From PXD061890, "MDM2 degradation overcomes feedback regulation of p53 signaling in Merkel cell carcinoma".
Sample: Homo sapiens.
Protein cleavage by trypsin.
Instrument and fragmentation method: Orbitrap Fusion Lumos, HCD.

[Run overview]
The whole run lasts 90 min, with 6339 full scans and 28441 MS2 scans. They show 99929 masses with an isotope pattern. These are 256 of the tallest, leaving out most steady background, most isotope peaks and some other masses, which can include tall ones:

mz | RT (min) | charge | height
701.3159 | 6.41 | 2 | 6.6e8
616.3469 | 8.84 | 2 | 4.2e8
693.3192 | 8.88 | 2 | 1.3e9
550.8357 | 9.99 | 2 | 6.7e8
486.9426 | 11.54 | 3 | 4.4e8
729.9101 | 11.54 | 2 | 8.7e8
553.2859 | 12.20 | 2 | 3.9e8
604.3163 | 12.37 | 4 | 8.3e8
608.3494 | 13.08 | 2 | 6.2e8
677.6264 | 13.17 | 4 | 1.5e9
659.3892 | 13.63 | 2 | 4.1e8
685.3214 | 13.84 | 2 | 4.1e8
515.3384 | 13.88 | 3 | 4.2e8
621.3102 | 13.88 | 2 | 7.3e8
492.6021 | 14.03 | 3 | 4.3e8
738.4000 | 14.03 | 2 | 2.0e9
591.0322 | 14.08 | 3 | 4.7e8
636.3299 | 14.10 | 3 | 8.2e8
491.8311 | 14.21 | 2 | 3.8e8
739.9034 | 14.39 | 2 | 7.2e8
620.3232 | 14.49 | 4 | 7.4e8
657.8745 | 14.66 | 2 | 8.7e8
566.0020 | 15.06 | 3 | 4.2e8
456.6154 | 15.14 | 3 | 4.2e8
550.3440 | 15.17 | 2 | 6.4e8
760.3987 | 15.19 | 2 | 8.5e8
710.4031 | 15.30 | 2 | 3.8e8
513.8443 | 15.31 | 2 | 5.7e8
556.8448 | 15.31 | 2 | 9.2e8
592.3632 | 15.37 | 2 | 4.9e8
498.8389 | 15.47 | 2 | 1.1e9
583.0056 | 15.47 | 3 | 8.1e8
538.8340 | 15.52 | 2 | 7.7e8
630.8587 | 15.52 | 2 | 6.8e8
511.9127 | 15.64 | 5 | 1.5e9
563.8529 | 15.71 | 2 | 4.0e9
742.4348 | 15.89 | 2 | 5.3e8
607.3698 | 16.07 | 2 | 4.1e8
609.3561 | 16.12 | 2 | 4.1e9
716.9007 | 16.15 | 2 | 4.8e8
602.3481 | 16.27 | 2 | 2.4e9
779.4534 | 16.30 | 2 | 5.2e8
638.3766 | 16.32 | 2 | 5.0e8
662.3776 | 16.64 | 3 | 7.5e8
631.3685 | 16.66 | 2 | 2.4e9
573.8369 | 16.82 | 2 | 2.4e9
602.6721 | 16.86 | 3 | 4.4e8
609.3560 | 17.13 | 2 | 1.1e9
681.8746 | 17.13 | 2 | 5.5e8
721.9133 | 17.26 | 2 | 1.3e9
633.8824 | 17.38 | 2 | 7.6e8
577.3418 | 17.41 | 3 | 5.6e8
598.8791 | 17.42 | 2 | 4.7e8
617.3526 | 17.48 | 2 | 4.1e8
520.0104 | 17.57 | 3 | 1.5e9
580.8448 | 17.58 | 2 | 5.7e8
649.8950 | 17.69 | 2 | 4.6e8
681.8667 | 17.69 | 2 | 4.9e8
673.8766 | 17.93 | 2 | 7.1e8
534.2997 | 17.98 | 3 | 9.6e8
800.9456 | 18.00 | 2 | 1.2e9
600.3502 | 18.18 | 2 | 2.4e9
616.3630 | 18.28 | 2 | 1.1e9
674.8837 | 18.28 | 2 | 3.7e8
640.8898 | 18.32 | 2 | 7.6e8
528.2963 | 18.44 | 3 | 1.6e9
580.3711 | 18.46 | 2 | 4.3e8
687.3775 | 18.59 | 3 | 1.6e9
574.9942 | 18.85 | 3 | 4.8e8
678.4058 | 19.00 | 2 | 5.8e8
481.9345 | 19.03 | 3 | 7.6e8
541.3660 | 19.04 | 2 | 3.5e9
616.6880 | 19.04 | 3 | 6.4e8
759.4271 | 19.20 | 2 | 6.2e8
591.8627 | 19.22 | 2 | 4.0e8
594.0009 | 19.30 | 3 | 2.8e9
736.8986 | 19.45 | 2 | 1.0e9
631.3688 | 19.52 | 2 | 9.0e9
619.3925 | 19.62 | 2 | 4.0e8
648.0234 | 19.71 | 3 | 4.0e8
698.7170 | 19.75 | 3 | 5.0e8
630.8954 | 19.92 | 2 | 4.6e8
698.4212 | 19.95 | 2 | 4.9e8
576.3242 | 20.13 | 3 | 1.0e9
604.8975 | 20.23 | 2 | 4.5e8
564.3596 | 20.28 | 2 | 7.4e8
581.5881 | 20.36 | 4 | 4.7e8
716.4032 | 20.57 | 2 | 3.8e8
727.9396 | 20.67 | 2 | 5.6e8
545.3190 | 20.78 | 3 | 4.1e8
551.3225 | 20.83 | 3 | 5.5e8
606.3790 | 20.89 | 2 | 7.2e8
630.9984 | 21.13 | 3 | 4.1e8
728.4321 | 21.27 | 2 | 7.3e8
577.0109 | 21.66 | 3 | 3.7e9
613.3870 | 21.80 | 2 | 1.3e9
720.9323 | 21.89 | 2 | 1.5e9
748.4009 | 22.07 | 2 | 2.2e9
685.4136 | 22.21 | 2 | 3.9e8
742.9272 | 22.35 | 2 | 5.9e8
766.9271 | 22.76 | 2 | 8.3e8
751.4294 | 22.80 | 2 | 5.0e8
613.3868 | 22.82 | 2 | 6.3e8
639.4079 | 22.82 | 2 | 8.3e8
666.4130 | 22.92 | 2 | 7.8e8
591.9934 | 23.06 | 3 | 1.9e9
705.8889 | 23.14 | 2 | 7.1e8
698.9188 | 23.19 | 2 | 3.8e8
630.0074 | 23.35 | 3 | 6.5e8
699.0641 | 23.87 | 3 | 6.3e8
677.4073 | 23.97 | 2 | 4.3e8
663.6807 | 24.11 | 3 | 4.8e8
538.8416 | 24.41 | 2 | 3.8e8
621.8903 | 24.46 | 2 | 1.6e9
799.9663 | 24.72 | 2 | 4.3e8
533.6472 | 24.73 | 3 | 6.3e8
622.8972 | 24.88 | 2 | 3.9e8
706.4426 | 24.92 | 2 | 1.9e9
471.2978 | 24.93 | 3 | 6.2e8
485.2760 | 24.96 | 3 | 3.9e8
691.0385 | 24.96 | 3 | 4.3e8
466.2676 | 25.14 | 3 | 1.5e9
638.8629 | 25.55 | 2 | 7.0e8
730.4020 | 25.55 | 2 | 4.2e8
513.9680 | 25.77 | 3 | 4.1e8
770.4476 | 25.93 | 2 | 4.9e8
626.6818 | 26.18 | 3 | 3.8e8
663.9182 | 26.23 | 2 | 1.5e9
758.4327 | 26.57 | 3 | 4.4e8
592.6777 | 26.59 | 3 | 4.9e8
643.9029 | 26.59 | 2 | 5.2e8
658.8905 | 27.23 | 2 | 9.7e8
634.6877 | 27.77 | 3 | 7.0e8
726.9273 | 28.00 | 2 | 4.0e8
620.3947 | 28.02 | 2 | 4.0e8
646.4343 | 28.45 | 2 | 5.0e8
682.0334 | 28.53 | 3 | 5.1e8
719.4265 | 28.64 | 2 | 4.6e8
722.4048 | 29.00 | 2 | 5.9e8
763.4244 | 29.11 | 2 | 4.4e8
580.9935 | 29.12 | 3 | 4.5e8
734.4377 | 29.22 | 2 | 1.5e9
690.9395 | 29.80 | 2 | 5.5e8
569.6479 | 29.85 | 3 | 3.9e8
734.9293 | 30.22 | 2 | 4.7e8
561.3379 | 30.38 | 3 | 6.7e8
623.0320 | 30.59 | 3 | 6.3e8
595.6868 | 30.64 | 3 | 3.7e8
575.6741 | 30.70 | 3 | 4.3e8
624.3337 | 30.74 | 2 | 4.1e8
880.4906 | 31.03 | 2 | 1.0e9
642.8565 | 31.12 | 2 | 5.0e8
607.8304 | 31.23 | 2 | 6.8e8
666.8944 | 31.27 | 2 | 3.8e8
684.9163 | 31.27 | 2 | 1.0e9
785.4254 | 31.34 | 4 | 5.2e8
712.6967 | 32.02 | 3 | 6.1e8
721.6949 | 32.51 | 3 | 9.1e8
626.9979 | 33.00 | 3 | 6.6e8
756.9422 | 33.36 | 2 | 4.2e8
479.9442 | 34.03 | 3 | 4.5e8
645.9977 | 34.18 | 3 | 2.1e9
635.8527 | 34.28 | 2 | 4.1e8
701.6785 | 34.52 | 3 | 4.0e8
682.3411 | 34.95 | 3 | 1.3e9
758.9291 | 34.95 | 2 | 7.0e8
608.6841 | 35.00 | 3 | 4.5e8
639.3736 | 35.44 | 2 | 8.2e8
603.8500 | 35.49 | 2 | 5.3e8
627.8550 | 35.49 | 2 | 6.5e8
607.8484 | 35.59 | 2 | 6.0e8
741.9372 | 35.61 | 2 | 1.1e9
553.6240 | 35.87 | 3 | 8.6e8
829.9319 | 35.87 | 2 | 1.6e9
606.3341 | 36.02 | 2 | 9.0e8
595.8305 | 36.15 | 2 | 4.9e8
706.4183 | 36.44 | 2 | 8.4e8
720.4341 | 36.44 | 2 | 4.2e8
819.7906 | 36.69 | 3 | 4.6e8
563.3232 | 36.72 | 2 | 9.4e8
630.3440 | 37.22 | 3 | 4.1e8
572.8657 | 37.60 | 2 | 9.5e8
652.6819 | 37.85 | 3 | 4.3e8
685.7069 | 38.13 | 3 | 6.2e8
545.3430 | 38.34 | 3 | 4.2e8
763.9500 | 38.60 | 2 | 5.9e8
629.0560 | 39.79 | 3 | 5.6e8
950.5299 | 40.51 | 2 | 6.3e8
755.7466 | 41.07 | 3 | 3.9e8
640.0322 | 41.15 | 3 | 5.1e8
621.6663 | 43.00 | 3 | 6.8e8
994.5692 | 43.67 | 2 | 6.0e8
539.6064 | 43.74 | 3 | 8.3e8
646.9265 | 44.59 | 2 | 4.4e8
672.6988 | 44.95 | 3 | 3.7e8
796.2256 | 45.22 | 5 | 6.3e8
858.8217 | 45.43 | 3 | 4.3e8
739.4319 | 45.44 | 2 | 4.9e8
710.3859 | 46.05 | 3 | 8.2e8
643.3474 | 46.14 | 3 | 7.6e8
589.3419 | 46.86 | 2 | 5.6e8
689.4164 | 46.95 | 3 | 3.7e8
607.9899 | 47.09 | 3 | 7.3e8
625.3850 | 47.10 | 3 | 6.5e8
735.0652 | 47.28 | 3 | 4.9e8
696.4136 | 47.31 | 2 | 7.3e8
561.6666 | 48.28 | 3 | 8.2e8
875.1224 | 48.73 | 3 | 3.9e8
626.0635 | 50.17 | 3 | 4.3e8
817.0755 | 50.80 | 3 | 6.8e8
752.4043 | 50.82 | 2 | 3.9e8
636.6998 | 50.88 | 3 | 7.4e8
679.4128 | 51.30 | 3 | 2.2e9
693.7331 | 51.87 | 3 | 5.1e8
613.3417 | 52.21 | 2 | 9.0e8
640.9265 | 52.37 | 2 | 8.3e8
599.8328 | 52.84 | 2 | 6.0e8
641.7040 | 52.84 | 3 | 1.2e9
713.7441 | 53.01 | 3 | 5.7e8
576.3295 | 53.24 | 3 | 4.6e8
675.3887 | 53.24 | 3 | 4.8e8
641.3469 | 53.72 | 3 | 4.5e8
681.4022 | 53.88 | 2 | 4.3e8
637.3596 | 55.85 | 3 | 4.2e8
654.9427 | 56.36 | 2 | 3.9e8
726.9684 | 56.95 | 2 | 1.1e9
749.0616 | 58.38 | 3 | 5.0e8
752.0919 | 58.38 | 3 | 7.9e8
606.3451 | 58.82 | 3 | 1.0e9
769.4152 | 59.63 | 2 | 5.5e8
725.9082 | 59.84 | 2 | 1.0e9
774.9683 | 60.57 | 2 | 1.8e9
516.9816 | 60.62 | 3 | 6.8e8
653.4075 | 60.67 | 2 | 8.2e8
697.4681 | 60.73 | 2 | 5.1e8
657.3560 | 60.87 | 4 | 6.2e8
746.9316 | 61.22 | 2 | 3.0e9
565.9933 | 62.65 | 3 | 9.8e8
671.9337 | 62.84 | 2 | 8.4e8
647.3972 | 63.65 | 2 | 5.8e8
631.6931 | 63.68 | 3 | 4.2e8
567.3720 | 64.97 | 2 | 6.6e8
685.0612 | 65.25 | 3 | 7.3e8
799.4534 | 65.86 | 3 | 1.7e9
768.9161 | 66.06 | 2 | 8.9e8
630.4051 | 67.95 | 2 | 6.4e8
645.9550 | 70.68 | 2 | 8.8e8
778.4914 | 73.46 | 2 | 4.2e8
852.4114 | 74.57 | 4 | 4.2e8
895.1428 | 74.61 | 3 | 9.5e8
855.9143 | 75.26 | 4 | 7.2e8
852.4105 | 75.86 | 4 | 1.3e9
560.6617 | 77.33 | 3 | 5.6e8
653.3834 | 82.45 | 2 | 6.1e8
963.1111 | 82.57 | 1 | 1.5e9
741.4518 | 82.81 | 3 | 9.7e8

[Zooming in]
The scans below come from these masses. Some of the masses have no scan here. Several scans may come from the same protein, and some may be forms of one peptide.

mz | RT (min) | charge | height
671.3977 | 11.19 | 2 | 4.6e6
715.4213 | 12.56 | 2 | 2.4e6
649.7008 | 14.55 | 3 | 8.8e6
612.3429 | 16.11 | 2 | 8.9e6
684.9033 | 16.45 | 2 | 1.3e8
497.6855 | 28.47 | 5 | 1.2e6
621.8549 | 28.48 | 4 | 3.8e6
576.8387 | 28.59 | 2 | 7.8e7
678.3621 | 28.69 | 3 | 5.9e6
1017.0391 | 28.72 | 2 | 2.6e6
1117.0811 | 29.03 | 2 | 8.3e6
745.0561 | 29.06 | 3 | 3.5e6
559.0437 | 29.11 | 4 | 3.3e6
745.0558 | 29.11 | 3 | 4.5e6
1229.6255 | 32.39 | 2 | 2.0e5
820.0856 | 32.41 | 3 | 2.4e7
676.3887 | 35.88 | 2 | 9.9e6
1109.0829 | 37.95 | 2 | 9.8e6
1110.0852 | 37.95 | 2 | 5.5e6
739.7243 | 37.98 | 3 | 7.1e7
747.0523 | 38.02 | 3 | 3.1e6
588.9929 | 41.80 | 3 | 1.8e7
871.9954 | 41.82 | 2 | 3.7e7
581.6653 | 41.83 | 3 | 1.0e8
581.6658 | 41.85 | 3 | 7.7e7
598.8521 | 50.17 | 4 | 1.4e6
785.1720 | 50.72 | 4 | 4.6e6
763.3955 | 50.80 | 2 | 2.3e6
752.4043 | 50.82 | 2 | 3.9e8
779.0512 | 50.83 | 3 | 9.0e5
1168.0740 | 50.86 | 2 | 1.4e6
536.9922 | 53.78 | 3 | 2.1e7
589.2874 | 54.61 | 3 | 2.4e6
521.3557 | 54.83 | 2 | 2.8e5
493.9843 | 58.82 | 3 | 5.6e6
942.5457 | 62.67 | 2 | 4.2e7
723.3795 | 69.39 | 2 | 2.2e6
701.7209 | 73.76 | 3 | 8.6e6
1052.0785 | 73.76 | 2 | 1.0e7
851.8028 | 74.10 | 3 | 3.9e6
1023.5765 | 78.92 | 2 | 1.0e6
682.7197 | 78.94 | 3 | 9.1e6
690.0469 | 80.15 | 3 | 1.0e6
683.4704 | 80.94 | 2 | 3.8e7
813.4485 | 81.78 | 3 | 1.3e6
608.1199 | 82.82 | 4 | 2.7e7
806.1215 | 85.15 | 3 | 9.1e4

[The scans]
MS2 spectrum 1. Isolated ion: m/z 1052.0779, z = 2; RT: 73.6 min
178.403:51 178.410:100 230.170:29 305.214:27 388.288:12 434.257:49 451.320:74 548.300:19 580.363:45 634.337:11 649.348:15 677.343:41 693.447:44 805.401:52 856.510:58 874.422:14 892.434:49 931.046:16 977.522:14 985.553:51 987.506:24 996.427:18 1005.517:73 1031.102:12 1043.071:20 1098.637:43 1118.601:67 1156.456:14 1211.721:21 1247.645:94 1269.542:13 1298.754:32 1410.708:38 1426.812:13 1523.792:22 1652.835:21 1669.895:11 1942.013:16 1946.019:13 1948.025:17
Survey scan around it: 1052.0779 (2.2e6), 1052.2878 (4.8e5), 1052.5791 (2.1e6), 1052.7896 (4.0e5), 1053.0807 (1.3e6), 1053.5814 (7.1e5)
Suggested sequence: (+304.21)-ENEQSLLEYLEK(+304.21) [high]
From: DNA mismatch repair protein Msh6 (MSH6, P52701)
Peak assignments:
mz,ion
451.32,y1
580.36,y2
693.45,y3
856.51,y4
985.55,y5
1098.64,y6
1211.72,y7
1298.75,y8
1426.81,y9
1669.90,y11
434.26,b1
548.30,b2
677.34,b3
805.40,b4
892.43,b5
1005.52,b6
1118.60,b7
1247.65,b8
1410.71,b9
1523.79,b10
1652.84,b11
874.42,b5-H2O
987.51,b6-H2O
649.35,a3
977.52,a6
1043.07,precursor-H2O 2+
305.21,tag ion

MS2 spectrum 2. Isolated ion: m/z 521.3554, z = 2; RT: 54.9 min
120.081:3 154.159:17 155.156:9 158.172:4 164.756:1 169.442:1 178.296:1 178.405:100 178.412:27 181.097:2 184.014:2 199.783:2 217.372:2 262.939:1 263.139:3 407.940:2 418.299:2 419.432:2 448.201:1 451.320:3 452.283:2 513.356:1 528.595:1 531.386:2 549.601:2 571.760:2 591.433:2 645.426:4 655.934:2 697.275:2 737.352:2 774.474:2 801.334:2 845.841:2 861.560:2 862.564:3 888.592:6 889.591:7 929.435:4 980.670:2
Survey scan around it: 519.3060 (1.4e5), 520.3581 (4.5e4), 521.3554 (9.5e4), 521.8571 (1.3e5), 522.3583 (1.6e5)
Suggested sequence: unknown

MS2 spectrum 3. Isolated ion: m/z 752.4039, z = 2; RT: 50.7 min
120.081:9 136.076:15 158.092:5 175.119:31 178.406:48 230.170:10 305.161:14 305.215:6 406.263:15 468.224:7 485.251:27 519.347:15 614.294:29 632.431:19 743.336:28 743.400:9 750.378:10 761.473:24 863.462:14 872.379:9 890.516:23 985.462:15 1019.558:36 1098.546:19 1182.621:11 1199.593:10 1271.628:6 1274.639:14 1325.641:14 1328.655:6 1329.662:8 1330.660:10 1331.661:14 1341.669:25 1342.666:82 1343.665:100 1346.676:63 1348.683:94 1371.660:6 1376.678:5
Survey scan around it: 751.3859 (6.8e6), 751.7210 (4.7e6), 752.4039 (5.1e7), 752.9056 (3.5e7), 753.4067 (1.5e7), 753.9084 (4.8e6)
Suggested sequence: (+304.21)-TLLEEEYFR [high]
From: DNA mismatch repair protein Msh6 (MSH6, P52701)
Peak assignments:
mz,ion
175.12,y1
485.25,y3
614.29,y4
743.34,y5
872.38,y6
985.46,y7
1098.55,y8
406.26,b1
519.35,b2
632.43,b3
761.47,b4
890.52,b5
1019.56,b6
1182.62,b7
158.09,y1-NH3
305.16,y2-NH3
468.22,y3-NH3
743.40,precursor-H2O 2+
120.08,F immonium
136.08,Y immonium
305.22,tag ion

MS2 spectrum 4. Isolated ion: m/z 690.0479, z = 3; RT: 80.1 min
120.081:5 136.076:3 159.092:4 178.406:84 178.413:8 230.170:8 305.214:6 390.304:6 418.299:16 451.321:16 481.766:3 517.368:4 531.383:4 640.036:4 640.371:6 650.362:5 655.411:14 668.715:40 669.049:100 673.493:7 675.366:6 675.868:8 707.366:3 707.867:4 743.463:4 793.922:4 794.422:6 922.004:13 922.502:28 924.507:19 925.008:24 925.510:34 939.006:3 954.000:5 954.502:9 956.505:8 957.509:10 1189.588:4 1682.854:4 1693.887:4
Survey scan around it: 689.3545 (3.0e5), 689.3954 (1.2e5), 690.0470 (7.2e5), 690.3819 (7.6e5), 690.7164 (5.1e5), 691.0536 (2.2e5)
Suggested sequence: (+304.21)-IIGIM(+15.99)EEVADGFK(+304.21) + a sodium ion in place of a proton (+21.982 Da) (site open) [low]
From: DNA mismatch repair protein Msh6 (MSH6, P52701), if the peptide is right
Peak assignments:
mz,ion
451.32,y1
655.41,y3
481.77,y6 2+
418.30,b1
531.38,b2
390.30,a1
668.72,precursor-CH4SO 3+
120.08,F immonium
305.21,tag ion

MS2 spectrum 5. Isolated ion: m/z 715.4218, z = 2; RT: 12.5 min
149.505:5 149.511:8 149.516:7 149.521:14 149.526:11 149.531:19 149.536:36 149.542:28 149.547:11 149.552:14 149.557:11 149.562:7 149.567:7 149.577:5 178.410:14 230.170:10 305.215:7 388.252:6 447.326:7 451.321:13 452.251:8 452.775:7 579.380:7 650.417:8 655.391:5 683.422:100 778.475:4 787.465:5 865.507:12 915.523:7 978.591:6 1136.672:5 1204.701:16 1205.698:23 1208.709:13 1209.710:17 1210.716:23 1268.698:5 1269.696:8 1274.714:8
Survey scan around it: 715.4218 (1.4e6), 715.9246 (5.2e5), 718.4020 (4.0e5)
Suggested sequence: (+304.21)-M(+15.99)ISQAQK(+304.21) [fairly high]
From: Protein FAM83G (FAM83G, A6ND36)
Peak assignments:
mz,ion
451.32,y1
579.38,y2
650.42,y3
778.48,y4
865.51,y5
978.59,y6
452.25,b1
787.47,b5-CH4SO
915.52,b6-CH4SO
683.42,precursor-CH4SO 2+
305.22,tag ion

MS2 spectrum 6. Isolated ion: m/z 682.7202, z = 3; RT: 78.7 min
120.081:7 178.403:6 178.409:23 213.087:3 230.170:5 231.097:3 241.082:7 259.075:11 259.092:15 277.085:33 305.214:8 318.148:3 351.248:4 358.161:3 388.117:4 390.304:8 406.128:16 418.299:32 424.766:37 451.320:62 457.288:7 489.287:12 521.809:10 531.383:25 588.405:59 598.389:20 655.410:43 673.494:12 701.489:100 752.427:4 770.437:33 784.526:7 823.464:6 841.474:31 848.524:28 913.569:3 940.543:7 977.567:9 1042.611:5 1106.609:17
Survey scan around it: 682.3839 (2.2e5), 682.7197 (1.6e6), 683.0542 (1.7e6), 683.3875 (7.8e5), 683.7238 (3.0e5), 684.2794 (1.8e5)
Suggested sequence: (+304.21)-IIGIM(+15.99)EEVADGFK(+304.21) [high]
From: DNA mismatch repair protein Msh6 (MSH6, P52701)
Peak assignments:
mz,ion
451.32,y1
598.39,y2
655.41,y3
770.44,y4
841.47,y5
940.54,y6
418.30,b1
531.38,b2
588.41,b3
701.49,b4
848.52,b5
977.57,b6
1106.61,b7
752.43,y4-H2O
823.46,y5-H2O
784.53,b5-CH4SO
913.57,b6-CH4SO
1042.61,b7-CH4SO
390.30,a1
673.49,a4
231.10,int(EE-CO)
241.08,int(EE-H2O)
259.08,int(M(+15.99)E-H2O)
259.09,int(EE)
277.09,int(M(+15.99)E)
318.15,int(GIM(+15.99))
358.16,int(EEV)
388.12,int(M(+15.99)EE-H2O)
406.13,int(M(+15.99)EE)
120.08,F immonium
305.21,tag ion

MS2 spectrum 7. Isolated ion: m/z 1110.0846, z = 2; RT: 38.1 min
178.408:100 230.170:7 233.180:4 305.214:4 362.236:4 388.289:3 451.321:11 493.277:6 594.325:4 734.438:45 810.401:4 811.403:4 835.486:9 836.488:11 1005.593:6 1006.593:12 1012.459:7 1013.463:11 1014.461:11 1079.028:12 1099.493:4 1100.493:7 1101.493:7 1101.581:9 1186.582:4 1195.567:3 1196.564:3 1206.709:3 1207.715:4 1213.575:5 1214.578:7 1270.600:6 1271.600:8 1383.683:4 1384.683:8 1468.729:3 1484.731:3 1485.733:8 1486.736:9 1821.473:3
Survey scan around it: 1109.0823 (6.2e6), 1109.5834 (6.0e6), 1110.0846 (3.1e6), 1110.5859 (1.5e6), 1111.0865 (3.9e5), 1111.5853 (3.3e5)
Suggested sequence: (+304.21)-GMTSESDSIGLTPGEK(+304.21) at M+2 [high]
From: DNA mismatch repair protein Msh6 (MSH6, P52701)
Peak assignments:
mz,ion
451.32,y1
734.44,y4
835.49,y5
1005.59,y7
362.24,b1
493.28,b2
594.33,b3
810.40,b5
1012.46,b7
1099.49,b8
305.21,tag ion
811.40,b5 isotope
836.49,y5 isotope
1006.59,y7 isotope
1013.46,b7 isotope
1014.46,b7 2nd isotope
1100.49,b8 isotope
1101.49,b8 2nd isotope

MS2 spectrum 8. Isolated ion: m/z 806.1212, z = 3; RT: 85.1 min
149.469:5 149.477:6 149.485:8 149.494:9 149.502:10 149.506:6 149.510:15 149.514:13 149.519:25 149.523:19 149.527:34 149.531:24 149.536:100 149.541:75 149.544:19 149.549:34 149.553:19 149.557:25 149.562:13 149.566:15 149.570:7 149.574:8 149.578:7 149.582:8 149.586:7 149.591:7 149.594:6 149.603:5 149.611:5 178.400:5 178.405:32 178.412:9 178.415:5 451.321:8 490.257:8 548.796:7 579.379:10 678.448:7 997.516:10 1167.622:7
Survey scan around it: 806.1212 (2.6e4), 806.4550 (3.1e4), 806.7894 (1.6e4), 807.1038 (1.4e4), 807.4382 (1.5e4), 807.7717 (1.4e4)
Suggested sequence: (+304.21)-AYLESEVAISEELVQK(+304.21) [fairly high]
From: Reticulon-4 (RTN4, Q9NQC3)
Peak assignments:
mz,ion
451.32,y1
579.38,y2
678.45,y3
997.52,b6
1167.62,b8

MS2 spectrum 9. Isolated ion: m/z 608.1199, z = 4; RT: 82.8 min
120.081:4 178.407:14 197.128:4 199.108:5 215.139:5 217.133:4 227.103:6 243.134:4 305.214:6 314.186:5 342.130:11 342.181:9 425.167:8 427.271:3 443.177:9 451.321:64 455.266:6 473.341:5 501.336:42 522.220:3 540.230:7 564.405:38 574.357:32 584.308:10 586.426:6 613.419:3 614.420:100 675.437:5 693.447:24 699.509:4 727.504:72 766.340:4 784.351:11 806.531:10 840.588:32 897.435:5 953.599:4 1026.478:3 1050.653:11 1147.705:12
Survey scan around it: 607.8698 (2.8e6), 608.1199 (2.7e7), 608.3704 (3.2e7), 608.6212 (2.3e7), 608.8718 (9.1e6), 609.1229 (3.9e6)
Suggested sequence: (+304.21)-PVILLPEDTPPFLELK(+304.21) [high]
From: DNA mismatch repair protein Msh6 (MSH6, P52701)
Peak assignments:
mz,ion
451.32,y1
564.41,y2
693.45,y3
806.53,y4
953.60,y5
1050.65,y6
1147.71,y7
574.36,y7 2+
501.34,b2
614.42,b3
727.50,b4
840.59,b5
675.44,y3-H2O
473.34,a2
586.43,a3
699.51,a4
199.11,int(TP)
215.14,int(LE-CO)
227.10,int(PE)
243.13,int(LE)
342.13,int(PED)
342.18,int(PPF)
443.18,int(PEDT)
455.27,int(PPFL)
540.23,int(PEDTP)
584.31,int(PPFLE)
120.08,F immonium
305.21,tag ion

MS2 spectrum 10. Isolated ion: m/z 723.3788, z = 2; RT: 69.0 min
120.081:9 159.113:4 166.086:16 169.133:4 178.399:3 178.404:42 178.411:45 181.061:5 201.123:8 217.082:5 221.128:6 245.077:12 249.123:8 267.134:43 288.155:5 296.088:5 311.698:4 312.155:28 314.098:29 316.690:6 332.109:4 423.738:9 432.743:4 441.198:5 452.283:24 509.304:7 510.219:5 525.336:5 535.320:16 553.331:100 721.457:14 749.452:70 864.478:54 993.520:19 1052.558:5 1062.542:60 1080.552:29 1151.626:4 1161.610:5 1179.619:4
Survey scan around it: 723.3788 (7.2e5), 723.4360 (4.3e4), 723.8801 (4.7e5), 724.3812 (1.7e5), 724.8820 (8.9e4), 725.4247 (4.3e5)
Suggested sequence: (+304.21)-FTPVDESVTF [high]
From: WASH complex subunit 5 (WASHC5, Q12768)
Peak assignments:
mz,ion
166.09,y1
267.13,y2
452.28,b1
553.33,b2
749.45,b4
864.48,b5
993.52,b6
1080.55,b7
1179.62,b8
249.12,y2-H2O
535.32,b2-H2O
1062.54,b7-H2O
1161.61,b8-H2O
525.34,a2
721.46,a4
1052.56,a7
1151.63,a8
201.12,int(VT)
217.08,int(ES)
245.08,int(DE)
288.16,int(SVT)
312.16,int(PVD)
314.10,int(DES-H2O)
332.11,int(DES)
441.20,int(PVDE)
120.08,F immonium

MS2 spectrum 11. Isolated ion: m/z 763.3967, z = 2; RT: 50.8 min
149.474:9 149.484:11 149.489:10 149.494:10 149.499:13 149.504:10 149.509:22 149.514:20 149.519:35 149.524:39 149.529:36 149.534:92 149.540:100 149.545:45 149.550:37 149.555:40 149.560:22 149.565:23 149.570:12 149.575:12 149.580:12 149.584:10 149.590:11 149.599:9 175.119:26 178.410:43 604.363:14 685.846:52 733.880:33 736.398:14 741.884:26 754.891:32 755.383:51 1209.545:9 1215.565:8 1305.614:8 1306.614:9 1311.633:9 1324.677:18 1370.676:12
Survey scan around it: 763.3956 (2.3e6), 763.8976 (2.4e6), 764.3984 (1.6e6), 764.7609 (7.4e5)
Suggested sequence: (+304.21)-TLLEEEYFR with a sodium ion in place of a proton (+21.982 Da) (unlocalised) [very low]
From: DNA mismatch repair protein Msh6 (MSH6, P52701), if the peptide is right
Peak assignments:
mz,ion
175.12,y1
754.89,precursor-NH3 2+

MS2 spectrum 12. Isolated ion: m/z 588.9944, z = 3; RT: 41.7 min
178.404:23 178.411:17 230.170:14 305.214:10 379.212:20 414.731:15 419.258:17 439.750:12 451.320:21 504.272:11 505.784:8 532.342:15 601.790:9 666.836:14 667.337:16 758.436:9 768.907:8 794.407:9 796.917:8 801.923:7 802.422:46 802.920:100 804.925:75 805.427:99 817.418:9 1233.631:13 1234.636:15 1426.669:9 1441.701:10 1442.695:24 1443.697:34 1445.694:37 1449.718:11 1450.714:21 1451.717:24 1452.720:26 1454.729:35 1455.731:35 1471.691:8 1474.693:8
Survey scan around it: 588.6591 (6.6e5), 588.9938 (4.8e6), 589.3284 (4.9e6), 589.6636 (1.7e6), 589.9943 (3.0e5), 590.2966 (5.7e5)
Suggested sequence: (+304.21)-NLPEEYELK(+304.21) + a sodium ion in place of a proton (+21.982 Da) (site open) [low]
From: DNA mismatch repair protein Msh6 (MSH6, P52701), if the peptide is right
Peak assignments:
mz,ion
451.32,y1
439.75,y4 2+
504.27,y5 2+
1233.63,y7
419.26,b1
532.34,b2
758.44,b4
305.21,tag ion
1234.64,y7 isotope

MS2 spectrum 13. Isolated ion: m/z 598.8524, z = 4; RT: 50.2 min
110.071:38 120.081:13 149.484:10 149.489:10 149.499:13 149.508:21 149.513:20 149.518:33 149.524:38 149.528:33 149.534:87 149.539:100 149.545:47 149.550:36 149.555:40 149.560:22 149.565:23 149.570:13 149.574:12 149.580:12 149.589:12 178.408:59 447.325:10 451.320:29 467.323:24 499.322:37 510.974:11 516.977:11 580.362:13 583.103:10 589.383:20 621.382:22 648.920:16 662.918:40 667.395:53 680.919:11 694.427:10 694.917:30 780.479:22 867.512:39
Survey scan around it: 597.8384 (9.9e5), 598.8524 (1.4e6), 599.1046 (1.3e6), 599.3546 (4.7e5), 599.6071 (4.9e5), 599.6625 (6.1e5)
Suggested sequence: (+304.21)-M(+15.99)IK(+304.21)PFFHSLSEK(+304.21) [high]
From: Thioredoxin (TXN, P10599)
Peak assignments:
mz,ion
451.32,y1
580.36,y2
667.40,y3
780.48,y4
867.51,y5
499.32,b3 2+
621.38,b5 2+
694.92,b6 2+
110.07,H immonium
120.08,F immonium

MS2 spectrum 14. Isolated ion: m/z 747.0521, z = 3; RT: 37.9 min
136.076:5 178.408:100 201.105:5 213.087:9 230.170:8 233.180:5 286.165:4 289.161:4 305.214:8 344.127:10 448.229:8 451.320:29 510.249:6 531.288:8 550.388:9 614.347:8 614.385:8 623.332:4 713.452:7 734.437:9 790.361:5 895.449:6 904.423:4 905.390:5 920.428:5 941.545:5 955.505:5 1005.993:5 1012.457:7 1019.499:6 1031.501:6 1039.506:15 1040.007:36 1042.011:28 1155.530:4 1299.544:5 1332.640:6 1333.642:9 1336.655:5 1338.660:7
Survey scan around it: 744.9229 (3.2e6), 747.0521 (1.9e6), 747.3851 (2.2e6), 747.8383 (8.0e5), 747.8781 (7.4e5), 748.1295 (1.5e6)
Suggested sequence: (+304.21)-GMTSESDSIGLTPGEK(+304.21) and a sodium ion in place of a proton (+21.982 Da), position not fixed by the fragments [very low]
From: DNA mismatch repair protein Msh6 (MSH6, P52701), if the peptide is right
Peak assignments:
mz,ion
451.32,y1
614.35,y9 2+
1012.46,b7
305.21,tag ion

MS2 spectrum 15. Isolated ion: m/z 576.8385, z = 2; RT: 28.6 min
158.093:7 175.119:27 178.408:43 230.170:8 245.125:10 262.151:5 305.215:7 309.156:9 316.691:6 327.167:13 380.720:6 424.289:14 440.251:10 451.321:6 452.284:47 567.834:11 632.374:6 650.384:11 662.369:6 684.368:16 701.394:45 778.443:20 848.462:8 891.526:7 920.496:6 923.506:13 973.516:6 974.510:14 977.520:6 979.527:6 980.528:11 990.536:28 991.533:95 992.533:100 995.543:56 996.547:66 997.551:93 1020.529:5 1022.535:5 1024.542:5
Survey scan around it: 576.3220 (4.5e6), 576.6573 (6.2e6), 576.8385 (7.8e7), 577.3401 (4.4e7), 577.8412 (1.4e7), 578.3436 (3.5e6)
Suggested sequence: (+304.21)-FPTQLSR [high]
From: WD40 repeat-containing protein SMU1 (SMU1, Q2TAY7)
Peak assignments:
mz,ion
175.12,y1
262.15,y2
701.39,y6
452.28,b1
650.38,b3
778.44,b4
891.53,b5
158.09,y1-NH3
245.13,y2-NH3
684.37,y6-NH3
632.37,b3-H2O
424.29,a1
567.83,precursor-H2O 2+
309.16,int(PTQ-H2O)
327.17,int(PTQ)
440.25,int(PTQL)
305.22,tag ion

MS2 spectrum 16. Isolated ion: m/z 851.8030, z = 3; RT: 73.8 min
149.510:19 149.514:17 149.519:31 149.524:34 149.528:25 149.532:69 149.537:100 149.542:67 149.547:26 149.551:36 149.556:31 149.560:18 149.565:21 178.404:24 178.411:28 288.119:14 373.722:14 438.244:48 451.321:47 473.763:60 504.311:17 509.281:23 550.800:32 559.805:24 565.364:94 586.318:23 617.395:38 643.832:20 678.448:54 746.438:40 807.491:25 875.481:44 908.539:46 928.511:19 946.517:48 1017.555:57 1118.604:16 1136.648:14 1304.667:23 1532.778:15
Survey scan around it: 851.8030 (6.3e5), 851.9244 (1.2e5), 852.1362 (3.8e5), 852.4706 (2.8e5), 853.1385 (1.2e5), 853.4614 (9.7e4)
Suggested sequence: (+304.21)-QALEEAATADLDITEINK(+304.21) [high]
From: Borealin (CDCA8, Q53HL2)
Peak assignments:
mz,ion
451.32,y1
565.36,y2
678.45,y3
807.49,y4
908.54,y5
1136.65,y7
504.31,b2
617.40,b3
746.44,b4
875.48,b5
946.52,b6
1017.56,b7
1118.60,b8
1304.67,b10
1532.78,b12
928.51,b6-H2O
288.12,int(TAD)

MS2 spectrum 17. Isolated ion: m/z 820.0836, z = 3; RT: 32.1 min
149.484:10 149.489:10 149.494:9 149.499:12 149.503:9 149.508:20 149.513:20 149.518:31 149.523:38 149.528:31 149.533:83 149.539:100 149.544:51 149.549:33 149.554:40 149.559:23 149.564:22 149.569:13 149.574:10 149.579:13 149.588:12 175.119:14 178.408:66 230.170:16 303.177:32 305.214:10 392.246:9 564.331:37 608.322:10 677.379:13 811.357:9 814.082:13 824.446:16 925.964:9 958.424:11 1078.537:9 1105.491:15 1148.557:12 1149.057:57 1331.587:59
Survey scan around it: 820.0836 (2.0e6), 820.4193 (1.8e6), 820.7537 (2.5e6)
Suggested sequence: (+304.21)-SSESK(+304.21)PEFFYSEEQR [high]
From: Protein FAM83G (FAM83G, A6ND36)
Peak assignments:
mz,ion
175.12,y1
303.18,y2
811.36,y6
958.42,y7
1105.49,y8
1331.59,y10
925.96,y12 2+
392.25,b1
608.32,b3
564.33,b5 2+
677.38,b7 2+
824.45,b9 2+
1078.54,b13 2+
814.08,precursor-H2O 3+
305.21,tag ion

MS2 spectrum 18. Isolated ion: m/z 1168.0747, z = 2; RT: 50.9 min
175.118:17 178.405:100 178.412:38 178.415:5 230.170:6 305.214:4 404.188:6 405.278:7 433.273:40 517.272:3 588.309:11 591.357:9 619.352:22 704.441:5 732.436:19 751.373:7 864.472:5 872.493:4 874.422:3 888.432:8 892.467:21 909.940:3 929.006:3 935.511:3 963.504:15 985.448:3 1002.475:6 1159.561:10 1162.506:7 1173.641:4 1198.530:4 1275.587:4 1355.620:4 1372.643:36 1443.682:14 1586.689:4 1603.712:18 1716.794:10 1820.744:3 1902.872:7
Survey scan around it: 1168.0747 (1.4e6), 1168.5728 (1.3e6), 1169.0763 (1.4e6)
Suggested sequence: (+304.21)-QWLC(+57.02)APLC(+57.02)NHYAINDR [high]
From: DNA mismatch repair protein Msh6 (MSH6, P52701)
Peak assignments:
mz,ion
175.12,y1
404.19,y3
517.27,y4
588.31,y5
751.37,y6
888.43,y7
1002.48,y8
1162.51,y9
1275.59,y10
1372.64,y11
1443.68,y12
1603.71,y13
1716.79,y14
1902.87,y15
433.27,b1
619.35,b2
732.44,b3
892.47,b4
963.50,b5
1173.64,b7
874.42,b11 2+
909.94,b12 2+
985.45,y8-NH3
1355.62,y11-NH3
1586.69,y13-NH3
405.28,a1
591.36,a2
704.44,a3
864.47,a4
935.51,a5
1159.56,precursor-NH3 2+
305.21,tag ion

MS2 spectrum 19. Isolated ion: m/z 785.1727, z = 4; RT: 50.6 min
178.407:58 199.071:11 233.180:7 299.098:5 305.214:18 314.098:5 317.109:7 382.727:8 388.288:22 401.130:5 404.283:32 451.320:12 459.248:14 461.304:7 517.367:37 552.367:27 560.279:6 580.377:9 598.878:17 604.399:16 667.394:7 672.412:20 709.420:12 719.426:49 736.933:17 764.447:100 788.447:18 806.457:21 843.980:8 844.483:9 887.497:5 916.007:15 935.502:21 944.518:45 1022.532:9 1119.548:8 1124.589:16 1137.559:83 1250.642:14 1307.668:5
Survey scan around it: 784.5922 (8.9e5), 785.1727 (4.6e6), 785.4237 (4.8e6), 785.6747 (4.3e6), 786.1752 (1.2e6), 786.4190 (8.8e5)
Suggested sequence: (+304.21)-VISDSESDIGGSDVEFK(+304.21)PDTK(+304.21) [high]
From: DNA mismatch repair protein Msh6 (MSH6, P52701)
Peak assignments:
mz,ion
451.32,y1
552.37,y2
667.39,y3
764.45,y4
382.73,y4 2+
598.88,y5 2+
672.41,y6 2+
736.93,y7 2+
843.98,y9 2+
887.50,y10 2+
916.01,y11 2+
944.52,y12 2+
404.28,b1
517.37,b2
604.40,b3
719.43,b4
806.46,b5
935.50,b6
1022.53,b7
1137.56,b8
1250.64,b9
1307.67,b10
788.45,b5-H2O
1119.55,b8-H2O
317.11,int(GGSD)
580.38,int(FK(+304.21))
709.42,int(EFK(+304.21))
305.21,tag ion
844.48,y9 2+ isotope

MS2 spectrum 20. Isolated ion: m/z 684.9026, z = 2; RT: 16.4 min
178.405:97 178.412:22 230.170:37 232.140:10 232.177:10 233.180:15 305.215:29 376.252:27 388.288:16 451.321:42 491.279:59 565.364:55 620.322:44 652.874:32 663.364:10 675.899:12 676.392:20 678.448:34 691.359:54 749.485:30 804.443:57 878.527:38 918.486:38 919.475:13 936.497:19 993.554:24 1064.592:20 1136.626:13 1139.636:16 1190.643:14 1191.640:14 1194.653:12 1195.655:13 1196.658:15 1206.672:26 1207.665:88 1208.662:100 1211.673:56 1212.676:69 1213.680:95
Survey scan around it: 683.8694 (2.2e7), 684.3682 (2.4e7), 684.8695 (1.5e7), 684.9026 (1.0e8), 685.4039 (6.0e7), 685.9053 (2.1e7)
Suggested sequence: (+304.21)-ADEALNK(+304.21) [high]
From: DNA mismatch repair protein Msh6 (MSH6, P52701)
Peak assignments:
mz,ion
451.32,y1
565.36,y2
678.45,y3
749.49,y4
878.53,y5
993.55,y6
376.25,b1
491.28,b2
620.32,b3
691.36,b4
804.44,b5
918.49,b6
663.36,a4
675.90,precursor-H2O 2+
676.39,precursor-NH3 2+
305.22,tag ion

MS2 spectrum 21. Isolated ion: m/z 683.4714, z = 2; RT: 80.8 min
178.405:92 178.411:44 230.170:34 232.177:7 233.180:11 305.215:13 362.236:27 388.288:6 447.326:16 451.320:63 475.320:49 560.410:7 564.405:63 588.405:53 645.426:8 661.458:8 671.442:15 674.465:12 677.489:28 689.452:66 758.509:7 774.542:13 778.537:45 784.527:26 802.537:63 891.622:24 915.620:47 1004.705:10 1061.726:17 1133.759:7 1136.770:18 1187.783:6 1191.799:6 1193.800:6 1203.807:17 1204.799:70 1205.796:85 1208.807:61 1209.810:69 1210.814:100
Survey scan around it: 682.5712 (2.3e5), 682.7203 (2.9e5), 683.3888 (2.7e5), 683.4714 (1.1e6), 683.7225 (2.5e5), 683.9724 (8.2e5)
Suggested sequence: (+304.21)-GLLTLLK(+304.21) [medium]; else (+304.21)-GLLTILK(+304.21) [very low]; else (+304.21)-GLITLIK(+304.21) [very low]
The sequence fits with Ile and with Leu.
From: WASH complex subunit 5 (WASHC5, Q12768) (or a close relative)
Peak assignments (top candidate):
mz,ion
451.32,y1
564.41,y2
677.49,y3
778.54,y4
891.62,y5
1004.71,y6
362.24,b1
475.32,b2
588.41,b3
689.45,b4
802.54,b5
915.62,b6
671.44,b4-H2O
784.53,b5-H2O
447.33,a2
560.41,a3
661.46,a4
774.54,a5
674.47,precursor-H2O 2+
305.22,tag ion

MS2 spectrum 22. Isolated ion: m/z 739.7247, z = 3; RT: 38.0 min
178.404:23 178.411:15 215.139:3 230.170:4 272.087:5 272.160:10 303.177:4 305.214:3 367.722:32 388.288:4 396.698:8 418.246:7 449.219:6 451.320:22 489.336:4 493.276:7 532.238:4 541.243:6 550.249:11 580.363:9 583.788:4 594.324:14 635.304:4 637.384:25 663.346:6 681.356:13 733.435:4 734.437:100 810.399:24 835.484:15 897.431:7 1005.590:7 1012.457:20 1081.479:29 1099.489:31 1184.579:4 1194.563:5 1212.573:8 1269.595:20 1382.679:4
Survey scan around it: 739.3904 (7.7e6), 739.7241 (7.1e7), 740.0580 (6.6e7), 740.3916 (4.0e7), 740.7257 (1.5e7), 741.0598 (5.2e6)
Suggested sequence: (+304.21)-GMTSESDSIGLTPGEK(+304.21) [high]
From: DNA mismatch repair protein Msh6 (MSH6, P52701)
Peak assignments:
mz,ion
451.32,y1
580.36,y2
637.38,y3
734.44,y4
367.72,y4 2+
835.48,y5
418.25,y5 2+
1005.59,y7
493.28,b2
594.32,b3
681.36,b4
810.40,b5
897.43,b6
1012.46,b7
1099.49,b8
1212.57,b9
1269.60,b10
1382.68,b11
663.35,b4-H2O
1081.48,b8-H2O
1194.56,b9-H2O
1184.58,a9
215.14,int(LT)
272.16,int(GLT)
305.21,tag ion

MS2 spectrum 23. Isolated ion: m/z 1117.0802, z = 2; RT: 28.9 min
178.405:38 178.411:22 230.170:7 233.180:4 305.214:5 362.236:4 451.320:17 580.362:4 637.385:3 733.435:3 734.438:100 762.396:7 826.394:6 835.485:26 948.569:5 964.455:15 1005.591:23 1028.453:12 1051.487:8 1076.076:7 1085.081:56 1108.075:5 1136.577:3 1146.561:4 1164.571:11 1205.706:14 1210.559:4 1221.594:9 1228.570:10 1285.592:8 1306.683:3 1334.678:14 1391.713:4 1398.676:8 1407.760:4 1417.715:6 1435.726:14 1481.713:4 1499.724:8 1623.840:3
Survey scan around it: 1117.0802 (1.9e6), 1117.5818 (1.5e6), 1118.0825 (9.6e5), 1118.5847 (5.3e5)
Compared with scan 22, this peptide measures about 15.99 Da heavier. The peaks in common include scan 22's y1, y2, y3, y4, y5 and y7. Moved by the same mass: scan 22's b5 to 826.39, b7 to 1028.45, b9 to 1228.57, b10 to 1285.59, b11 to 1398.68.
Suggested sequence: (+304.21)-GM(+15.99)TSESDSIGLTPGEK(+304.21) [high]
From: DNA mismatch repair protein Msh6 (MSH6, P52701)
Peak assignments:
mz,ion
451.32,y1
580.36,y2
637.39,y3
734.44,y4
835.49,y5
948.57,y6
1005.59,y7
1205.71,y9
1407.76,y11
1623.84,y13
362.24,b1
826.39,b5
1028.45,b7
1228.57,b9
1285.59,b10
1398.68,b11
1499.72,b12
762.40,b5-CH4SO
964.46,b7-CH4SO
1051.49,b8-CH4SO
1164.57,b9-CH4SO
1210.56,b9-H2O
1221.59,b10-CH4SO
1334.68,b11-CH4SO
1435.73,b12-CH4SO
1481.71,b12-H2O
1085.08,precursor-CH4SO 2+
1108.08,precursor-H2O 2+
305.21,tag ion

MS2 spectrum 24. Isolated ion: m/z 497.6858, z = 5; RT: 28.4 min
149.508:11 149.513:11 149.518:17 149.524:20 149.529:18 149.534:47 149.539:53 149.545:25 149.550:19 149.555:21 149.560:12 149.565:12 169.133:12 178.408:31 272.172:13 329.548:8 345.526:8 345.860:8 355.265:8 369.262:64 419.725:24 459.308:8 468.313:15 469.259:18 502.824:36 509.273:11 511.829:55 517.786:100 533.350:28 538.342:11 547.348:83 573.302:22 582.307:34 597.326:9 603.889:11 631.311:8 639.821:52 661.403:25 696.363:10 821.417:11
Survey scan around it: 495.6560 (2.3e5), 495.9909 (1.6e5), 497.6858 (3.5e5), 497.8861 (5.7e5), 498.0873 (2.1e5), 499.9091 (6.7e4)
Suggested sequence: (+304.21)-K(+304.21)PTSALDEPVSHWRPR [high]
From: Lipid scramblase CLPTM1L (CLPTM1L, Q96KA5)
Peak assignments:
mz,ion
272.17,y2
419.73,y6 2+
469.26,y7 2+
517.79,y8 2+
345.53,y8 3+
582.31,y9 2+
639.82,y10 2+
696.36,y11 2+
369.26,b1 2+
468.31,b3 2+
511.83,b4 2+
547.35,b5 2+
603.89,b6 2+
661.40,b7 2+
597.33,y4-NH3
821.42,y6-NH3
509.27,y8-NH3 2+
573.30,y9-H2O 2+
631.31,y10-NH3 2+
459.31,b3-H2O 2+
502.82,b4-H2O 2+
538.34,b5-H2O 2+
345.86,y8 3+ isotope

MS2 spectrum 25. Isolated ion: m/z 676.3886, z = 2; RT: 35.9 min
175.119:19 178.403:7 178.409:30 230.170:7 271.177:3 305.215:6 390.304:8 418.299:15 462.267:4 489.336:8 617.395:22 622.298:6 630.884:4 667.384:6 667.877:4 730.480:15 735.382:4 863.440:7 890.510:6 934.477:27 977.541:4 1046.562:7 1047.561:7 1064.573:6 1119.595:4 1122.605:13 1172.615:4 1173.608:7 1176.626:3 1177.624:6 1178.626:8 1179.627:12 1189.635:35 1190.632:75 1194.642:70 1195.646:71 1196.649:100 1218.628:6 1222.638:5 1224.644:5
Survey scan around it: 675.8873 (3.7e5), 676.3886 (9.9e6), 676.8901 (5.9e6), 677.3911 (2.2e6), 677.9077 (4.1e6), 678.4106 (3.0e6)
Suggested sequence: (+304.21)-LAQIC(+57.02)SSIR [high]
From: Borealin (CDCA8, Q53HL2)
Peak assignments:
mz,ion
175.12,y1
462.27,y4
622.30,y5
735.38,y6
863.44,y7
934.48,y8
418.30,b1
489.34,b2
617.40,b3
730.48,b4
890.51,b5
977.54,b6
1064.57,b7
271.18,y2-NH3
1046.56,b7-H2O
390.30,a1
667.38,precursor-H2O 2+
667.88,precursor-NH3 2+
305.22,tag ion
1047.56,b7-H2O isotope

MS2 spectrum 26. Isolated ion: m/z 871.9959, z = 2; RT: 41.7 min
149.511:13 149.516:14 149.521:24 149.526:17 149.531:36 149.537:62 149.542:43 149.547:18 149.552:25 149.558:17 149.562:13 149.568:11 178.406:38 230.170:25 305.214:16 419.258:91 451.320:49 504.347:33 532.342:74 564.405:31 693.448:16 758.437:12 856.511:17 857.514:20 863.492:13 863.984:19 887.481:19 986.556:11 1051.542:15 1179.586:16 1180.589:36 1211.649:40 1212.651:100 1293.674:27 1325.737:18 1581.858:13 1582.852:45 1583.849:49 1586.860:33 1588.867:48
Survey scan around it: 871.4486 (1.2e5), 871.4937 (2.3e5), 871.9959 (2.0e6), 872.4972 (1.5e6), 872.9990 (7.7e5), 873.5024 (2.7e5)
Suggested sequence: (+304.21)-NLPEEYELK(+304.21) [high]
From: DNA mismatch repair protein Msh6 (MSH6, P52701)
Peak assignments:
mz,ion
451.32,y1
564.41,y2
693.45,y3
856.51,y4
1211.65,y7
419.26,b1
532.34,b2
758.44,b4
887.48,b5
1179.59,b7
504.35,a2
305.21,tag ion

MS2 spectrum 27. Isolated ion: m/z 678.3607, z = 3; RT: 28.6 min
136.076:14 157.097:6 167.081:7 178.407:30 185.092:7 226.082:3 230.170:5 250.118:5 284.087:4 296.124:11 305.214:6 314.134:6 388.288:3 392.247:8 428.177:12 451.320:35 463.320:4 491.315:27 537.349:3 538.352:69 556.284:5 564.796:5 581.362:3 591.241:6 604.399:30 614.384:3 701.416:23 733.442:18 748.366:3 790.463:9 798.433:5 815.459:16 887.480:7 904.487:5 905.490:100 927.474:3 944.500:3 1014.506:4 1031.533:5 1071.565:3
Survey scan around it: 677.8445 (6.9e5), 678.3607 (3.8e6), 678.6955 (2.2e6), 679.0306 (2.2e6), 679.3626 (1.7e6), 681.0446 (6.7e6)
Suggested sequence: (+304.21)-SVLEGDPSENYSK(+304.21) [high]
From: DNA mismatch repair protein Msh6 (MSH6, P52701)
Peak assignments:
mz,ion
451.32,y1
538.35,y2
701.42,y3
815.46,y4
944.50,y5
1031.53,y6
564.80,y7 2+
392.25,b1
491.32,b2
604.40,b3
733.44,b4
790.46,b5
905.49,b6
798.43,y4-NH3
927.47,y5-NH3
1014.51,y6-NH3
556.28,y7-NH3 2+
887.48,b6-H2O
1071.57,b8-H2O
463.32,a2
157.10,int(PS-CO)
167.08,int(PS-H2O)
185.09,int(PS)
296.12,int(PSE-H2O)
314.13,int(PSE)
428.18,int(PSEN)
591.24,int(PSENY)
136.08,Y immonium
305.21,tag ion

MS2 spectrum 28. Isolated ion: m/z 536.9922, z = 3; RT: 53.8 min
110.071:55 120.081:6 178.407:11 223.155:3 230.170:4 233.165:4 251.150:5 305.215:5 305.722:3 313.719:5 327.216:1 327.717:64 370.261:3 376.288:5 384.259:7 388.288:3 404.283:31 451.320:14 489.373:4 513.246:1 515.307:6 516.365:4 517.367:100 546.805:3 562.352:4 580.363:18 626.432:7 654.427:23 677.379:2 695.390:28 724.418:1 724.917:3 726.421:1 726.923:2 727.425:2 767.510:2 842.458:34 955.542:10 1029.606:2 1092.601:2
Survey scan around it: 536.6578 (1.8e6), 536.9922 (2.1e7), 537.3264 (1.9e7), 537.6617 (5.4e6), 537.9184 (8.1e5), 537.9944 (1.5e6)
Suggested sequence: (+304.21)-VIHLFDEK(+304.21) [high]
From: Translation initiation factor IF-3, mitochondrial (MTIF3, Q9H2K0)
Peak assignments:
mz,ion
451.32,y1
580.36,y2
695.39,y3
842.46,y4
955.54,y5
1092.60,y6
546.81,y6 2+
404.28,b1
517.37,b2
654.43,b3
327.72,b3 2+
767.51,b4
384.26,b4 2+
1029.61,b6
515.31,b6 2+
562.35,y2-H2O
677.38,y3-H2O
376.29,a1
489.37,a2
626.43,a3
223.16,int(IH-CO)
251.15,int(IH)
513.25,int(HLFD)
110.07,H immonium
120.08,F immonium
305.22,tag ion

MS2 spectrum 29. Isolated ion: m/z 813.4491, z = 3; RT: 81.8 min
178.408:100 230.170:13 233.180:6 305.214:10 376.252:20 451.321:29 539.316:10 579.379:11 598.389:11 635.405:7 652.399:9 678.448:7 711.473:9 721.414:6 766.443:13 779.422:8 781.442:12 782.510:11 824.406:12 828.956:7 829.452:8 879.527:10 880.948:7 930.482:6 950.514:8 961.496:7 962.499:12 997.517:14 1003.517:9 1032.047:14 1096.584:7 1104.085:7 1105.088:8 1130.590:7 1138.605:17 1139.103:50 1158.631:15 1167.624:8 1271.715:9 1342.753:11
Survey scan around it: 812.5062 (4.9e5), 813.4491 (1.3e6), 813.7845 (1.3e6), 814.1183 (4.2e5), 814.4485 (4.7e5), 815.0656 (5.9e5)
Relative to scan 8, the neutral mass is about 21.98 Da heavier. Recurring here: scan 8's b6, b8, y1, y2 and y3.
Suggested sequence: (+304.21)-AYLESEVAISEELVQK(+304.21), carrying a sodium ion in place of a proton (+21.982 Da) at an undetermined site [fairly high]
From: Reticulon-4 (RTN4, Q9NQC3)
Peak assignments:
mz,ion
451.32,y1
579.38,y2
678.45,y3
1158.63,y7
1271.72,y8
1342.75,y9
721.41,y10 2+
829.45,y12 2+
950.51,y14 2+
1032.05,y15 2+
376.25,b1
539.32,b2
652.40,b3
781.44,b4
997.52,b6
1096.58,b7
1167.62,b8
305.21,tag ion

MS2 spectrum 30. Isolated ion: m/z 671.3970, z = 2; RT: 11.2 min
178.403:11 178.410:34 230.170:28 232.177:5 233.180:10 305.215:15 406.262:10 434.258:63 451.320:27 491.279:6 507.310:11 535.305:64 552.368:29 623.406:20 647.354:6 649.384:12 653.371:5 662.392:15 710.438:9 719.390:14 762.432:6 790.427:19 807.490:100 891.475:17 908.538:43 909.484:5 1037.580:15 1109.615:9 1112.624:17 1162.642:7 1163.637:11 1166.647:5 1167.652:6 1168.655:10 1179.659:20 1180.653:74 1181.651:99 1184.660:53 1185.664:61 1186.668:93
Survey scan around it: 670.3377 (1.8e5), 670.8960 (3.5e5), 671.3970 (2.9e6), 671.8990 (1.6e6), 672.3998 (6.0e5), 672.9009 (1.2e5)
Suggested sequence: (+304.21)-ETPSATK(+304.21) [high]
From: DNA mismatch repair protein Msh6 (MSH6, P52701)
Peak assignments:
mz,ion
451.32,y1
552.37,y2
623.41,y3
710.44,y4
807.49,y5
908.54,y6
434.26,b1
535.31,b2
719.39,b4
790.43,b5
891.48,b6
406.26,a1
507.31,a2
762.43,a5
662.39,precursor-H2O 2+
305.22,tag ion

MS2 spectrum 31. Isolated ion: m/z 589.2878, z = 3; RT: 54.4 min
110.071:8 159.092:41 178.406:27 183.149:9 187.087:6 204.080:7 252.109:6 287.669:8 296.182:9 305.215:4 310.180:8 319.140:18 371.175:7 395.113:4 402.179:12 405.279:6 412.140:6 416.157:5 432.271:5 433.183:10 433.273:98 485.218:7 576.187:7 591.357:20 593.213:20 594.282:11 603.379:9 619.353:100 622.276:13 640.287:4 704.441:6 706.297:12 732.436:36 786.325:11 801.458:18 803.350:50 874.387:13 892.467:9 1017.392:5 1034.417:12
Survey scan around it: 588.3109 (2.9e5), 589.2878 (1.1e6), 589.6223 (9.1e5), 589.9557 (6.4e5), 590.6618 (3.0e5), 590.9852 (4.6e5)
Against scan 18, this peptide measures about 569.29 Da lighter. Shared peaks include that scan's b1, b2, b3 and b4. Moved by the same mass: scan 18's y7 to 319.14 (y2 here), y8 to 433.18 (y3 here), y9 to 593.21 (y4 here), y10 to 706.30 (y5 here), y11 to 803.35 (y6 here).
Suggested sequence: (+304.21)-QWLC(+57.02)APLC(+57.02)NHY [high]
From: DNA mismatch repair protein Msh6 (MSH6, P52701)
Peak assignments:
mz,ion
319.14,y2
433.18,y3
593.21,y4
706.30,y5
803.35,y6
402.18,y6 2+
874.39,y7
1034.42,y8
433.27,b1
619.35,b2
732.44,b3
892.47,b4
416.16,y3-NH3
576.19,y4-NH3
786.33,y6-NH3
1017.39,y8-NH3
405.28,a1
591.36,a2
704.44,a3
252.11,int(NH)
371.18,int(PLC(+57.02))
412.14,int(C(+57.02)NH)
485.22,int(PLC(+57.02)N)
622.28,int(PLC(+57.02)NH)
110.07,H immonium
159.09,W immonium
305.22,tag ion

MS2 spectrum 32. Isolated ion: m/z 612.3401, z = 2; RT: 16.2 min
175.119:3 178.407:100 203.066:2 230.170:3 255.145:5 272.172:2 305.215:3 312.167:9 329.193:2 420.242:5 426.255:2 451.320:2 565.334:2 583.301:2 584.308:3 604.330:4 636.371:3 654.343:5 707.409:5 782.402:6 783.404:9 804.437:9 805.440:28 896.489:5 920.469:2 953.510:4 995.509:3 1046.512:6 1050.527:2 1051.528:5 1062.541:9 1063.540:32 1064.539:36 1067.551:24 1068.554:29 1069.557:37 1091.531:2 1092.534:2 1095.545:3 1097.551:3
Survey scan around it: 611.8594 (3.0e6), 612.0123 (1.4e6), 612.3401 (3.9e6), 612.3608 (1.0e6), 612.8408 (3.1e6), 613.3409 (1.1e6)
Suggested sequence: (+304.21)-DYAQLGPR [fairly high]
From: WASH complex subunit 5 (WASHC5, Q12768)
Peak assignments:
mz,ion
175.12,y1
272.17,y2
329.19,y3
804.44,y7
420.24,b1
583.30,b2
654.34,b3
782.40,b4
255.15,y2-NH3
312.17,y3-NH3
305.22,tag ion

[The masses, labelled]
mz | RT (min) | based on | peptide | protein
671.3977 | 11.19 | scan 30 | (+304.21)-ETPSATK(+304.21) | MSH6
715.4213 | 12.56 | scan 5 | (+304.21)-M(+15.99)ISQAQK(+304.21) | FAM83G
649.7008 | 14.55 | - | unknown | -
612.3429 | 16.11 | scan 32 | (+304.21)-DYAQLGPR | WASHC5
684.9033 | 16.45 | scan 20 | (+304.21)-ADEALNK(+304.21) | MSH6
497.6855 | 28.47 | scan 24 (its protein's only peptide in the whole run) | (+304.21)-K(+304.21)PTSALDEPVSHWRPR | CLPTM1L (rests on one peptide)
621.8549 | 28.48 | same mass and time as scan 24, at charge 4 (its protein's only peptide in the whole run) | (+304.21)-K(+304.21)PTSALDEPVSHWRPR | CLPTM1L (rests on one peptide)
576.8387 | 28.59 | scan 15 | (+304.21)-FPTQLSR | SMU1
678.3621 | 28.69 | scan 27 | (+304.21)-SVLEGDPSENYSK(+304.21) | MSH6
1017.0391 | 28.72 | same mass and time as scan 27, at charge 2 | (+304.21)-SVLEGDPSENYSK(+304.21) | MSH6
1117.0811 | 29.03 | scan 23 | (+304.21)-GM(+15.99)TSESDSIGLTPGEK(+304.21) | MSH6
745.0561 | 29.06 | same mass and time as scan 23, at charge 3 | (+304.21)-GM(+15.99)TSESDSIGLTPGEK(+304.21) | MSH6
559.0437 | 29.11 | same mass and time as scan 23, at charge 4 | (+304.21)-GM(+15.99)TSESDSIGLTPGEK(+304.21) | MSH6
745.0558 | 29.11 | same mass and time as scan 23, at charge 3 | (+304.21)-GM(+15.99)TSESDSIGLTPGEK(+304.21) | MSH6
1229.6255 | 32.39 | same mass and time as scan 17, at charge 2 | (+304.21)-SSESK(+304.21)PEFFYSEEQR | FAM83G
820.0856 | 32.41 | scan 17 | (+304.21)-SSESK(+304.21)PEFFYSEEQR | FAM83G
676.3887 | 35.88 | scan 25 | (+304.21)-LAQIC(+57.02)SSIR | CDCA8
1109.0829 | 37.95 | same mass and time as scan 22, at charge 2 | (+304.21)-GMTSESDSIGLTPGEK(+304.21) | MSH6
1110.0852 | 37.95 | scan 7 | (+304.21)-GMTSESDSIGLTPGEK(+304.21) at M+2 | MSH6
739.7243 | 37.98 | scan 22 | (+304.21)-GMTSESDSIGLTPGEK(+304.21) | MSH6
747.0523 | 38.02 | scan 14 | (+304.21)-GMTSESDSIGLTPGEK(+304.21) with a sodium ion in place of a proton (+21.982 Da); the site is not settled (only a guess) | MSH6, if the peptide is right
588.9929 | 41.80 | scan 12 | (+304.21)-NLPEEYELK(+304.21) plus a sodium ion in place of a proton (+21.982 Da), site not determined (only a guess) | MSH6, if the peptide is right
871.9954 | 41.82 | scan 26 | (+304.21)-NLPEEYELK(+304.21) | MSH6
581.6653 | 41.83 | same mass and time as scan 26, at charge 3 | (+304.21)-NLPEEYELK(+304.21) | MSH6
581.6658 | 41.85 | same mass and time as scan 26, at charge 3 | (+304.21)-NLPEEYELK(+304.21) | MSH6
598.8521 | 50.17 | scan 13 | (+304.21)-M(+15.99)IK(+304.21)PFFHSLSEK(+304.21) | TXN
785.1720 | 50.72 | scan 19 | (+304.21)-VISDSESDIGGSDVEFK(+304.21)PDTK(+304.21) | MSH6
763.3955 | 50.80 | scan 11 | (+304.21)-TLLEEEYFR and a sodium ion in place of a proton (+21.982 Da), position not fixed by the fragments (only a guess) | MSH6, if the peptide is right
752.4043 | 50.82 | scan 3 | (+304.21)-TLLEEEYFR | MSH6
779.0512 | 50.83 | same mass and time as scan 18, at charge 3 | (+304.21)-QWLC(+57.02)APLC(+57.02)NHYAINDR | MSH6
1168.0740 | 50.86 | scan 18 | (+304.21)-QWLC(+57.02)APLC(+57.02)NHYAINDR | MSH6
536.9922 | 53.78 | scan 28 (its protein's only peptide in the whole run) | (+304.21)-VIHLFDEK(+304.21) | MTIF3 (rests on one peptide)
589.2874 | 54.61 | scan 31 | (+304.21)-QWLC(+57.02)APLC(+57.02)NHY | MSH6
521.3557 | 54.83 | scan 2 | unknown | -
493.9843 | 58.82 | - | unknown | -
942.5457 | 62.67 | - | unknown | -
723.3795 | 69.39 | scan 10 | (+304.21)-FTPVDESVTF | WASHC5
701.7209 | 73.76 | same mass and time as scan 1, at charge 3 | (+304.21)-ENEQSLLEYLEK(+304.21) | MSH6
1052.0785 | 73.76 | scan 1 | (+304.21)-ENEQSLLEYLEK(+304.21) | MSH6
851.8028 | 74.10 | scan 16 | (+304.21)-QALEEAATADLDITEINK(+304.21) | CDCA8
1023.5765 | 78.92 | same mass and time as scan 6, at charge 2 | (+304.21)-IIGIM(+15.99)EEVADGFK(+304.21) | MSH6
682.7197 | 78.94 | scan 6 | (+304.21)-IIGIM(+15.99)EEVADGFK(+304.21) | MSH6
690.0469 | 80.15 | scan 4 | (+304.21)-IIGIM(+15.99)EEVADGFK(+304.21) + a sodium ion in place of a proton (+21.982 Da) (site open) (only a guess) | MSH6, if the peptide is right
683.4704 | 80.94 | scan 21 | (+304.21)-GLLTLLK(+304.21) (I or L uncertain) | WASHC5 (or a close relative)
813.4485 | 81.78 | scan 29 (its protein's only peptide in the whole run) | (+304.21)-AYLESEVAISEELVQK(+304.21) with a sodium ion in place of a proton (+21.982 Da) (unlocalised) | RTN4 (rests on one peptide)
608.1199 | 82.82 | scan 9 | (+304.21)-PVILLPEDTPPFLELK(+304.21) | MSH6
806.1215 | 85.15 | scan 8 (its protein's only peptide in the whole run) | (+304.21)-AYLESEVAISEELVQK(+304.21) | RTN4 (rests on one peptide)

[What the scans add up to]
- Scans 1, 3, 6, 7, 9, 18, 19, 20, 22, 23, 26, 27, 30 and 31: 12 peptides of DNA mismatch repair protein Msh6 (MSH6, P52701). These scans cover residues 179-185, 250-270, 318-324, 525-537, 636-644, 661-676, 776-791, 871-883, 946-957, 989-997 and 1077-1092 of its 1360 residues. Scans 4, 11, 12 and 14 may belong here too.
- Scans 5 and 17: 2 peptides of Protein FAM83G (FAM83G, A6ND36). These scans cover residues 18-32 and 168-174 of its 823 residues.
- Scans 10, 21 and 32: 3 peptides of WASH complex subunit 5 (WASHC5, Q12768). These scans cover residues 663-670, 811-820 and 1079-1085 of its 1159 residues. 1 of the peptides could also come from a close relative.
- Scans 16 and 25: 2 peptides of Borealin (CDCA8, Q53HL2). These scans cover residues 81-98 and 269-277 of its 280 residues.